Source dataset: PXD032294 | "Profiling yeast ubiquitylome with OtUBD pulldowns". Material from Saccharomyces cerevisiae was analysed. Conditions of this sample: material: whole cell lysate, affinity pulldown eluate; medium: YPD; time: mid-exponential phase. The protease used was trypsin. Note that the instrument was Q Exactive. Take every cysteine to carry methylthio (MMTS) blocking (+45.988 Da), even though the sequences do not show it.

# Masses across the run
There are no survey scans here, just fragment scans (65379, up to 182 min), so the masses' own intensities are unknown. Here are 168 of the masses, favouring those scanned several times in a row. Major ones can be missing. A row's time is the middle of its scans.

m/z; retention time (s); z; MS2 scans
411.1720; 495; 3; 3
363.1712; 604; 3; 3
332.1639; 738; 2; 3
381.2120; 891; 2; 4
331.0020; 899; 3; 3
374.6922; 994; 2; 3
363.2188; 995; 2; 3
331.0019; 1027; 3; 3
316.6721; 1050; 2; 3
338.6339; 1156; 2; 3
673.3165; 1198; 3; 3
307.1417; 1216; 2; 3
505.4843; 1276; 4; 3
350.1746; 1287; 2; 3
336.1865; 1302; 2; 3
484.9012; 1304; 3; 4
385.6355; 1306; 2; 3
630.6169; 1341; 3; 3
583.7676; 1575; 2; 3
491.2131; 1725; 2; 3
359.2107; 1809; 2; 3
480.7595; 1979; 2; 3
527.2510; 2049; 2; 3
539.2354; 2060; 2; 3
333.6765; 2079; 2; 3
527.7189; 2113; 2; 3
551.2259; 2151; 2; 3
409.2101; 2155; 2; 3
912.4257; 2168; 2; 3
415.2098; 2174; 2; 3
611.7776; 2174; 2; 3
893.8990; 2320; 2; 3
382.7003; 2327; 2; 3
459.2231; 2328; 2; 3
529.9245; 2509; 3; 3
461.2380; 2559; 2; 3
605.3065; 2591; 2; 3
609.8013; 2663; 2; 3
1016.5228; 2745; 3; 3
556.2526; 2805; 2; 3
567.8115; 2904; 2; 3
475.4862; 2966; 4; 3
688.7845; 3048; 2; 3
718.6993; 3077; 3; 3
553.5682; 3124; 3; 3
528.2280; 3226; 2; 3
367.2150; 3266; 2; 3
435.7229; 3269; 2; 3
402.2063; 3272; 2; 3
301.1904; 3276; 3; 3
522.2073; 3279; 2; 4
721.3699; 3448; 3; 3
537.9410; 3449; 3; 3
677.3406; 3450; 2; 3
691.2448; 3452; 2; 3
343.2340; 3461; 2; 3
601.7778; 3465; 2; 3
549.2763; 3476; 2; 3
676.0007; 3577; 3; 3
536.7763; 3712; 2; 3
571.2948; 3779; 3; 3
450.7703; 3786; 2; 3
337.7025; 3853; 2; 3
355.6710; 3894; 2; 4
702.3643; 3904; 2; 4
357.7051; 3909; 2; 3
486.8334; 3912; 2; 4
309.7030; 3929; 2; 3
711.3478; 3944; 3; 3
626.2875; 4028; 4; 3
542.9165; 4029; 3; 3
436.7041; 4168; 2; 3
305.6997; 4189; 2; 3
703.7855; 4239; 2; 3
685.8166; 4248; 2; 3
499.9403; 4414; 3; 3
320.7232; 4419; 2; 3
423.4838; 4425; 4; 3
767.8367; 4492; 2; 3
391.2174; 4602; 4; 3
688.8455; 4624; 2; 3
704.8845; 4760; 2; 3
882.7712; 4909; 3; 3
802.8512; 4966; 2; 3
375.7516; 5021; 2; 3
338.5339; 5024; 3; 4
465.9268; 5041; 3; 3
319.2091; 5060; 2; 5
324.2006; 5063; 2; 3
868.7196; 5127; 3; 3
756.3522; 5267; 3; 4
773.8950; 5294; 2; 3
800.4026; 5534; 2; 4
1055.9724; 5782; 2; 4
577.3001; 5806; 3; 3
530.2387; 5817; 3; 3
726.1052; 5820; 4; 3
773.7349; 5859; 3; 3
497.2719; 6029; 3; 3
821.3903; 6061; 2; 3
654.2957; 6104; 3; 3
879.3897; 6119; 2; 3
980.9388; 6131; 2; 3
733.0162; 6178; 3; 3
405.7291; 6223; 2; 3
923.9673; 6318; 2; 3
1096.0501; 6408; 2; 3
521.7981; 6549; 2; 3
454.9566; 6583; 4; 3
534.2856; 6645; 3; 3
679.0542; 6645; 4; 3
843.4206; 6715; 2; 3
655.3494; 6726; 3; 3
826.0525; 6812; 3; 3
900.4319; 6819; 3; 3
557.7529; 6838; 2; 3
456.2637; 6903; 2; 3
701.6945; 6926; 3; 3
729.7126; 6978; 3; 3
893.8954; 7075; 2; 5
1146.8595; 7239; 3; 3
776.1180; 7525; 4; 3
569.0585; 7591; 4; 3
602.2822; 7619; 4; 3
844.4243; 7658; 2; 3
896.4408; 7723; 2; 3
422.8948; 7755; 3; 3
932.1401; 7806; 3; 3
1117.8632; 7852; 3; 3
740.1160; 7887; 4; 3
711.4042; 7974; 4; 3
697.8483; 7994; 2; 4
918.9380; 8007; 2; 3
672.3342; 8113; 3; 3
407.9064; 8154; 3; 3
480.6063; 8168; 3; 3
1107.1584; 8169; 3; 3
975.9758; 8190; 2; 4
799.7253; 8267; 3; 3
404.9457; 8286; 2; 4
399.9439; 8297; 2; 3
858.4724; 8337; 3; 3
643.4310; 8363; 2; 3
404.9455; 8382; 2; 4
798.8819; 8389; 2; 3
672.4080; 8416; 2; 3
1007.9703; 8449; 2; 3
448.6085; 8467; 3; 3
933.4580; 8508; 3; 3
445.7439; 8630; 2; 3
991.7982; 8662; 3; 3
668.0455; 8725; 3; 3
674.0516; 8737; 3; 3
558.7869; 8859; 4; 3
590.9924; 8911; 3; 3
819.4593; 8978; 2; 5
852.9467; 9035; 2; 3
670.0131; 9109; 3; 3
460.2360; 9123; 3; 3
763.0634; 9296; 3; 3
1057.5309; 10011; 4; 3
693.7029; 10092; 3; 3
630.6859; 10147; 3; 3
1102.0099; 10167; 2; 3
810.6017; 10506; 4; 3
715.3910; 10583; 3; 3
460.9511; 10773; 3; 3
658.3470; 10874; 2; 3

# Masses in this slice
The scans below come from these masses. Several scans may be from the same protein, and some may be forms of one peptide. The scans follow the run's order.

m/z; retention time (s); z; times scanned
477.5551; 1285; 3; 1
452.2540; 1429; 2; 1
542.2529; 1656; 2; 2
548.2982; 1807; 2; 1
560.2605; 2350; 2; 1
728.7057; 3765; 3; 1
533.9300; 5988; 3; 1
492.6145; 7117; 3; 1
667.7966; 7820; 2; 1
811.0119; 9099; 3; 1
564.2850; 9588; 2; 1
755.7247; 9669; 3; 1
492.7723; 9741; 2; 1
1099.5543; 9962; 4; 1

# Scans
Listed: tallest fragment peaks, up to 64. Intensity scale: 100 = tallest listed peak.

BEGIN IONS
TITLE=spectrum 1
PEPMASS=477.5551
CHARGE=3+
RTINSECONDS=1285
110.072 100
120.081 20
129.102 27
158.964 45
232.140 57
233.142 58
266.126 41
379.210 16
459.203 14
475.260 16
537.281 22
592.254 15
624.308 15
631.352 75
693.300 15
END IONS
Assignments: {"y5": 592.254, "y6 +T": 693.300, "b2 +HQ": 266.126, "b3 +L": 379.210, "b5 +TG": 537.281, "b6 +S": 624.308, "y1-H2O": 129.102, "Imm-H": 110.072}
What it could be:
* HQLTGSNTDSNEK (0.99)
Protein: Vacuolar membrane protein PEP3 (PEP3, P27801)

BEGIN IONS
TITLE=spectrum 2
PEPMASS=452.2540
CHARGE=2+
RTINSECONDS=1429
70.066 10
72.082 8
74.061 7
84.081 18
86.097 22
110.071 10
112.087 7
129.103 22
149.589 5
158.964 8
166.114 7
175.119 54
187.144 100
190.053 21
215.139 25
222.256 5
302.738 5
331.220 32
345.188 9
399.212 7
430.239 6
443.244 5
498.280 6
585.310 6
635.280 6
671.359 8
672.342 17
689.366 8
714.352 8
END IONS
Assignments: {"y1 +R": 175.119, "y2 +R": 331.220, "y6": 689.366, "y6(2+)": 345.188, "b2 +TI": 215.139, "y6-H2O": 671.359, "y6-NH3": 672.342, "a1": 74.061, "a2": 187.144, "precursor-H2O(2+)": 443.244, "Imm-L/I": 86.097, "Imm-R-NH3": 112.087}
What it could be:
* TITAADRR (0.85)
* something unlisted (0.15)
Protein: Cytoplasmic 60S subunit biogenesis factor REH1 (REH1, Q06709)

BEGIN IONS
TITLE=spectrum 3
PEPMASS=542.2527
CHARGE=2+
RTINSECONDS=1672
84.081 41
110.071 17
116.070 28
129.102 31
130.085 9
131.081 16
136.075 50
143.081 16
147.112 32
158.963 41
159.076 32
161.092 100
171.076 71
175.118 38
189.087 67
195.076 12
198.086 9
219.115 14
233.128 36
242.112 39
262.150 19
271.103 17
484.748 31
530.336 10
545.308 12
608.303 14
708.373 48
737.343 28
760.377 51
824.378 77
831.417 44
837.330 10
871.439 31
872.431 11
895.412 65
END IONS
Assignments: {"y1 +K": 147.112, "y5": 608.303, "y6 +E": 737.343, "y7 +S": 824.378, "y8 +A": 895.412, "b2 +TS": 189.087, "y1-H2O": 129.102, "y1-NH3": 130.085, "y7-CH4SO": 760.377, "y8-CH4SO": 831.417, "b2-H2O": 171.076, "b3-H2O": 242.112, "a2": 161.092, "internal-SA-CO": 131.081, "internal-SA": 159.076, "Imm-K-NH3": 84.081}
What it could be:
* TSASENM(ox)SLK (0.99)
Protein: Inositol hexakisphosphate and diphosphoinositol-pentakisphosphate kinase (VIP1, Q06685)

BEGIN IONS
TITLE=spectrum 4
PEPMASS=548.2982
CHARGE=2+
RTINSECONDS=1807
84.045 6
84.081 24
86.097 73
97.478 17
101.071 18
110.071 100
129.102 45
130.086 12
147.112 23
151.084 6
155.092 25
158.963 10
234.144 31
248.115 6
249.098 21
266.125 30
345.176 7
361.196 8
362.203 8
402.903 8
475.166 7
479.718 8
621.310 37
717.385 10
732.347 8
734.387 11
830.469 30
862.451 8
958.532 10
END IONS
Assignments: {"y1 +K": 147.112, "y2 +S": 234.144, "y3 +Q": 362.203, "y6 +NQI": 717.385, "y7 +L": 830.469, "y8 +Q": 958.532, "b2 +HQ": 266.125, "b5 +LNQ": 621.310, "b6 +I": 734.387, "b7 +Q": 862.451, "y1-H2O": 129.102, "y1-NH3": 130.086, "y3-NH3": 345.176, "b2-H2O": 248.115, "b2-NH3": 249.098, "b3-H2O": 361.196, "Imm-Q-NH3": 84.045, "Imm-K-NH3": 84.081, "Imm-L/I": 86.097, "Imm-Q": 101.071, "Imm-H": 110.071}
What it could be:
* HQLNQIQSK (0.99)
Protein: Factor arrest protein 8 (FAR8, Q05040)

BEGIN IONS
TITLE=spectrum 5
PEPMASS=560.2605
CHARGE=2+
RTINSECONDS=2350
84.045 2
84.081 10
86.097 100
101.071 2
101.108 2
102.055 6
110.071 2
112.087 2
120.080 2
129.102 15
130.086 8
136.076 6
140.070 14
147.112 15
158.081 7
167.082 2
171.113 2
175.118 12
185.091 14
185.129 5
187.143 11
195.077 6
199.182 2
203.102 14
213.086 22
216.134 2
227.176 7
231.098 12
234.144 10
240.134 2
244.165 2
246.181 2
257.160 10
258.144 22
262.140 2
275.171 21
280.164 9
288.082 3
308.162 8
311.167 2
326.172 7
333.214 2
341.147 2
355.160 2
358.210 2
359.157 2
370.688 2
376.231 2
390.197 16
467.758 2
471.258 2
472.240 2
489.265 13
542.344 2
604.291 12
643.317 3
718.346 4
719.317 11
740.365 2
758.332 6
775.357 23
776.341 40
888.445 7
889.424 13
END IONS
Assignments: {"y1 +K": 147.112, "y2 +Q": 275.171, "y3 +D": 390.197, "y4 +V": 489.265, "y5 +D": 604.291, "y6 +N(deam)": 719.317, "y7 +G": 776.341, "y8 +L": 889.424, "b2 +ET": 231.098, "y1-H2O": 129.102, "y1-NH3": 130.086, "y2-H2O": 257.160, "y2-NH3": 258.144, "y4-H2O": 471.258, "y4-NH3": 472.240, "y7-H2O": 758.332, "b2-H2O": 213.086, "b3-H2O": 326.172, "a1": 102.055, "a2": 203.102, "internal-LG": 171.113, "internal-GN(deam)D": 288.082, "Imm-E-H2O": 84.045, "Imm-K-NH3": 84.081, "Imm-L/I": 86.097, "Imm-Q": 101.071, "Imm-K": 101.108}
What it could be:
* ETLGN(deam)DVDQK (0.99)
Protein: Alanine--tRNA ligase, mitochondrial (ALA1, P40825)

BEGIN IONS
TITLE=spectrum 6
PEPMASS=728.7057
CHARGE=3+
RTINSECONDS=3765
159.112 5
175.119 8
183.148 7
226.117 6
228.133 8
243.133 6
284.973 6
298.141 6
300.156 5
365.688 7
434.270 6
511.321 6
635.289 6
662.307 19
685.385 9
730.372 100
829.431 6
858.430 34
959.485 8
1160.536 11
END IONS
Assignments: {"y6": 730.372, "y6(2+)": 365.688, "y7 +V": 829.431, "y10 +SDE": 1160.536, "b3 +(ac)-SGI": 300.156, "b6 +KKE": 685.385, "internal-PQ": 226.117, "internal-IE": 243.133}
What it could be:
* (ac)-SGIKKEPIESDEVPQQETK (0.90)
Protein: Inositol hexakisphosphate and diphosphoinositol-pentakisphosphate kinase (VIP1, Q06685)

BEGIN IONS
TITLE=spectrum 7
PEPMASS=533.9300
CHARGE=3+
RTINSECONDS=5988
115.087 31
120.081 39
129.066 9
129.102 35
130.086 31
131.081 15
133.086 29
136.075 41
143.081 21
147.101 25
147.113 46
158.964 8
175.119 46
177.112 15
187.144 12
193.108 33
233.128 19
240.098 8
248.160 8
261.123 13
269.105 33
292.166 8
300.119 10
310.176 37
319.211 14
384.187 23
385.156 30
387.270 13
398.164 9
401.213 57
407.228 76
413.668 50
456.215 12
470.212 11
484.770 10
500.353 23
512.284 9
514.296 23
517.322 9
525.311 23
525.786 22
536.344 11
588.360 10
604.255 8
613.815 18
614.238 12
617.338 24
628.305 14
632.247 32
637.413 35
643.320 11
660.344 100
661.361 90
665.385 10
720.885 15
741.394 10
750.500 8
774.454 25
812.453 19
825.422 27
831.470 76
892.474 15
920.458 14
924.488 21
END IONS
Assignments: {"y1 +R": 175.119, "y3 +PE": 401.213, "y4 +I": 514.296, "y5 +F": 661.361, "y6 +L": 774.454, "y7 +G": 831.470, "y8(2+) +H": 484.770, "b2 +HM": 269.105, "b5 +FSE": 632.247, "b6(2+) +H": 385.156, "b7(2+) +G": 413.668, "b8(2+) +L": 470.212, "y3-NH3": 384.187, "y7-H2O(2+)": 407.228, "b3-H2O": 398.164, "b5-H2O": 614.238, "a5": 604.255, "Imm-F": 120.081}
What it could be:
* HMFSEHGLFIPER (0.99)
Protein: Cytoplasmic 60S subunit biogenesis factor REH1 (REH1, Q06709)

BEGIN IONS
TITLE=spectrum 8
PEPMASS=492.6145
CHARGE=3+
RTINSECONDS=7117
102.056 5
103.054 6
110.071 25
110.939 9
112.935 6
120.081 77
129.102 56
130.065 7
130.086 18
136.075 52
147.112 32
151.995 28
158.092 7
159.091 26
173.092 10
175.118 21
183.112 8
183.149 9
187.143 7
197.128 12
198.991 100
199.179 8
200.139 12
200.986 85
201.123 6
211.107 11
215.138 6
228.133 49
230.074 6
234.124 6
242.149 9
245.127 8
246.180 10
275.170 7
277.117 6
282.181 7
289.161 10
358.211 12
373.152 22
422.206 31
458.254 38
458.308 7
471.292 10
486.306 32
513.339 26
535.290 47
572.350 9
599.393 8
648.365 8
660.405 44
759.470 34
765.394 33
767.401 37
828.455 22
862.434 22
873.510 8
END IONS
Assignments: {"y1 +K": 147.112, "y2 +Q": 275.170, "y3 +M(ox)": 422.206, "y4 +I": 535.290, "y5 +L": 648.365, "b4": 486.306, "b5 +I": 599.393, "b7 +ND": 828.455, "y1-H2O": 129.102, "y1-NH3": 130.086, "y4-CH4SO": 471.292, "a4": 458.308, "internal-PFI": 358.211, "Imm-F": 120.081}
What it could be:
* KPFIINDLIM(ox)QK (0.99)
Protein: Inositol hexakisphosphate and diphosphoinositol-pentakisphosphate kinase (VIP1, Q06685)

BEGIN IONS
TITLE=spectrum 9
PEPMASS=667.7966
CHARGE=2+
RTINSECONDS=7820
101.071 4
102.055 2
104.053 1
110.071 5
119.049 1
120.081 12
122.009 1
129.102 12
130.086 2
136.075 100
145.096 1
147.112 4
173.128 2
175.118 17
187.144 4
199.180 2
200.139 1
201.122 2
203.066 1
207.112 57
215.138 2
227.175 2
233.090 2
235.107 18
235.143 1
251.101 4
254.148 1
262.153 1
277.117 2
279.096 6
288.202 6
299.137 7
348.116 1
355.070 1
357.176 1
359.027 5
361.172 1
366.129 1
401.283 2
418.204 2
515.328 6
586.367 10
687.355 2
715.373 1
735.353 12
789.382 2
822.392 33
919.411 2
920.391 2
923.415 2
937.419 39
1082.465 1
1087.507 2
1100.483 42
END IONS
Assignments: {"y1 +R": 175.118, "y2 +L": 288.202, "y3 +I": 401.283, "y4 +N": 515.328, "y5 +A": 586.367, "y7 +SC": 822.392, "y8 +D": 937.419, "y9 +Y": 1100.483, "b2 +AY": 235.107, "y8-H2O": 919.411, "y8-NH3": 920.391, "y9-H2O": 1082.465, "a2": 207.112, "internal-IL-CO": 199.180, "internal-DS": 203.066, "internal-IL": 227.175, "internal-YD-CO": 251.101, "internal-YD": 279.096, "internal-YDS-H2O": 348.116, "internal-YDS": 366.129, "Imm-Y": 136.075}
What it could be:
* AYYDSCANILR (0.99)
Protein: Inositol hexakisphosphate and diphosphoinositol-pentakisphosphate kinase (VIP1, Q06685)

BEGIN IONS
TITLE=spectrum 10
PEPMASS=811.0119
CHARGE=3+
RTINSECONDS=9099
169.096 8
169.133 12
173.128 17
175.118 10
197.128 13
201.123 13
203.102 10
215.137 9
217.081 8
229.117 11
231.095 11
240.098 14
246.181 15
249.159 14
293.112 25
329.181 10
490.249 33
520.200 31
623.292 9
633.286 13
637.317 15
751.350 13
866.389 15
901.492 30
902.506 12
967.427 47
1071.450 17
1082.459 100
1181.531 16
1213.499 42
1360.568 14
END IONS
Assignments: {"y2 +VK": 246.181, "y4 +ED": 490.249, "y5 +F": 637.317, "y6 +N": 751.350, "y7 +D": 866.389, "y8 +T": 967.427, "y9 +D": 1082.459, "y10 +M": 1213.499, "y11 +F": 1360.568, "b2 +TE": 231.095, "b9": 1071.450, "b5-H2O": 520.200, "b6-H2O": 633.286, "a2": 203.102, "internal-DT": 217.081, "internal-YE": 293.112}
What it could be:
* TEGSYIYEQFMDTDNFEDVK (0.99)
Protein: Inositol hexakisphosphate and diphosphoinositol-pentakisphosphate kinase (VIP1, Q06685)

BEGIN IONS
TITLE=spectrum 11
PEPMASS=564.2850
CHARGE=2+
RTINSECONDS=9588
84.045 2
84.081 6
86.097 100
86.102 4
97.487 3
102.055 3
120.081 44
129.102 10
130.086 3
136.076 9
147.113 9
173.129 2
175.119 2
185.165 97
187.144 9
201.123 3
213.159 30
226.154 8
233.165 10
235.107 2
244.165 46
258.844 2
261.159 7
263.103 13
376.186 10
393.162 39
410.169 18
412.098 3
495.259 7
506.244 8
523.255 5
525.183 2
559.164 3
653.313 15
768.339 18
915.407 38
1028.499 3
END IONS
Assignments: {"y1 +K": 147.113, "y2 +P": 244.165, "y3 +C": 393.162, "y4 +I": 506.244, "y5 +F": 653.313, "y6 +D": 768.339, "y7 +F": 915.407, "y8 +L": 1028.499, "b2 +VL": 213.159, "y1-H2O": 129.102, "y1-NH3": 130.086, "y2-H2O": 226.154, "a2": 185.165, "internal-LF-CO": 233.165, "internal-FD-CO": 235.107, "internal-LF": 261.159, "internal-FD": 263.103, "internal-LFD": 376.186, "internal-FDF": 410.169, "internal-LFDF": 523.255, "internal-DFIC": 525.183, "Imm-K-NH3": 84.081, "Imm-L/I": 86.097, "Imm-F": 120.081}
What it could be:
* VLFDFICPK (0.99)
Protein: Inositol hexakisphosphate and diphosphoinositol-pentakisphosphate kinase (VIP1, Q06685)

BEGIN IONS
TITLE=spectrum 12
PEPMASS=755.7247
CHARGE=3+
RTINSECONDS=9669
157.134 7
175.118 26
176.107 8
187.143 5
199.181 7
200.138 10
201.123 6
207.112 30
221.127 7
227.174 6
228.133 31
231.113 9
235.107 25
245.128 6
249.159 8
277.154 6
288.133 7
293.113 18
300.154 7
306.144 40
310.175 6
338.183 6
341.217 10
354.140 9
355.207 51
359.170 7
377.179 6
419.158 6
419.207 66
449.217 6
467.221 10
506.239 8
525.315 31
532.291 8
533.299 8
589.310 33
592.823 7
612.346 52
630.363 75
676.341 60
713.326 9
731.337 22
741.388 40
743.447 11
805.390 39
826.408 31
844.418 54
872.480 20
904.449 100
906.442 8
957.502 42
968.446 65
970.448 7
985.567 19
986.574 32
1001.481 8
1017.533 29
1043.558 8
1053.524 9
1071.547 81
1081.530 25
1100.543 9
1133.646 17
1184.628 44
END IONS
Assignments: {"y1 +R": 175.118, "y3 +PM(ox)": 419.207, "y4 +I": 532.291, "y5 +G": 589.310, "y6 +S": 676.341, "y7 +E": 805.390, "y8 +Y": 968.446, "y9 +I": 1081.530, "b3 +ESH": 354.140, "b4 +I": 467.221, "b6 +YT": 731.337, "b7 +L": 844.418, "b8 +L": 957.502, "b9 +N": 1071.547, "b10 +I": 1184.628, "b10(2+)": 592.823, "y3-CH4SO": 355.207, "y5-CH4SO": 525.315, "y6-CH4SO": 612.346, "y7-CH4SO": 741.388, "y8-CH4SO": 904.449, "y9-CH4SO": 1017.533, "b4-H2O": 449.217, "b6-H2O": 713.326, "b7-H2O": 826.408, "b9-H2O": 1053.524, "internal-LL-CO": 199.181, "internal-LN-CO": 200.138, "internal-LL": 227.174, "internal-LN": 228.133, "internal-IY-CO": 249.159, "internal-IY": 277.154, "internal-YE": 293.113, "internal-SHI": 338.183, "internal-LLN": 341.217}
What it could be:
* ESHIYTLLNIIYESGIPM(ox)R (0.99)
Protein: Inositol hexakisphosphate and diphosphoinositol-pentakisphosphate kinase (VIP1, Q06685)

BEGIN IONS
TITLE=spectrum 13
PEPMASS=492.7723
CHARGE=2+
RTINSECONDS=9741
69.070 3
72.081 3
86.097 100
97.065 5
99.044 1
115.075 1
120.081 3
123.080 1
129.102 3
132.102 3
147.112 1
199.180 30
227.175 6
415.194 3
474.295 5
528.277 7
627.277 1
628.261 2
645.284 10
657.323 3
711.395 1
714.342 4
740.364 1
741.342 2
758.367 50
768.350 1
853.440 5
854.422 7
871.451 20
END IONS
Assignments: {"y1 +K": 147.112, "y6": 758.367, "y7 +L": 871.451, "b2 +LL": 227.175, "y1-H2O": 129.102, "y6-H2O": 740.364, "y6-NH3": 741.342, "y7-H2O": 853.440, "y7-NH3": 854.422, "a2": 199.180, "Imm-V": 72.081, "Imm-L/I": 86.097, "Imm-F": 120.081}
What it could be:
* LLVYSFDK (0.35)
* something unlisted (0.65)
Protein: Factor arrest protein 8 (FAR8, Q05040), if the peptide is right

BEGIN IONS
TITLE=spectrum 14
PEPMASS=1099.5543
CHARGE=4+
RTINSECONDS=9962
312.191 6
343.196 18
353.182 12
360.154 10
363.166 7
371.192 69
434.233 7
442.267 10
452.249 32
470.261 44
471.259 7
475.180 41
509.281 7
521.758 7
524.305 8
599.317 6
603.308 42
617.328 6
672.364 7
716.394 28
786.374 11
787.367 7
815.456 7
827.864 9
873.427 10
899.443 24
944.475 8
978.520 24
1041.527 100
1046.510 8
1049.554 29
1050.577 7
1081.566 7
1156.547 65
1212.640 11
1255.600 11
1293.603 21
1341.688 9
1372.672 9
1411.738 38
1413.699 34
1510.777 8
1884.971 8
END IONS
Assignments: {"y4": 524.305, "y7 +SDF": 873.427, "y8 +A": 944.475, "y9 +P": 1041.527, "y10 +D": 1156.547, "y13 +GTV": 1413.699, "y28(3+)": 1046.510, "b4": 371.192, "b5 +V": 470.261, "b12": 1255.600, "b4-H2O": 353.182, "b5-H2O": 452.249, "a4": 343.196, "a5": 442.267, "internal-PTL": 312.191, "internal-PFD": 360.154, "internal-PFDD": 475.180}
What it could be:
* SSPVVPFDDPTLLFANAGM(ox)NQYKPIFLGTVDPASDFYTLK with an M+3 precursor (0.55)
* something unlisted (0.45)
Protein: Alanine--tRNA ligase, mitochondrial (ALA1, P40825), if the peptide is right

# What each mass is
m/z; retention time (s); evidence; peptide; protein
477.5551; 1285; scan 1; HQLTGSNTDSNEK; PEP3
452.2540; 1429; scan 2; TITAADRR; REH1
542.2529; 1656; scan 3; TSASENM(ox)SLK; VIP1
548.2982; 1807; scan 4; HQLNQIQSK; FAR8
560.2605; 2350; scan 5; ETLGN(deam)DVDQK; ALA1
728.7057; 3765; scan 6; (ac)-SGIKKEPIESDEVPQQETK; VIP1
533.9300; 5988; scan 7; HMFSEHGLFIPER; REH1
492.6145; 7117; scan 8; KPFIINDLIM(ox)QK; VIP1
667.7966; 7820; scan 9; AYYDSCANILR; VIP1
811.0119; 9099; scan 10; TEGSYIYEQFMDTDNFEDVK; VIP1
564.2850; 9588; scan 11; VLFDFICPK; VIP1
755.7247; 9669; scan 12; ESHIYTLLNIIYESGIPM(ox)R; VIP1
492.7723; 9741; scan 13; LLVYSFDK (only a guess); FAR8, if the peptide is right
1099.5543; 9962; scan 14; SSPVVPFDDPTLLFANAGM(ox)NQYKPIFLGTVDPASDFYTLK with an M+3 precursor (uncertain); ALA1, if the peptide is right

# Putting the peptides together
- Scans 2 and 7: 2 peptides of Cytoplasmic 60S subunit biogenesis factor REH1 (REH1, Q06709). These scans cover residues 204-216 and 377-384 of its 432 residues.
- Scans 3, 6, 8, 9, 10, 11 and 12: 7 peptides of Inositol hexakisphosphate and diphosphoinositol-pentakisphosphate kinase (VIP1, Q06685). These scans cover residues 2-20, 57-66, 262-273, 395-414, 499-509, 937-945 and 991-1009 of its 1146 residues.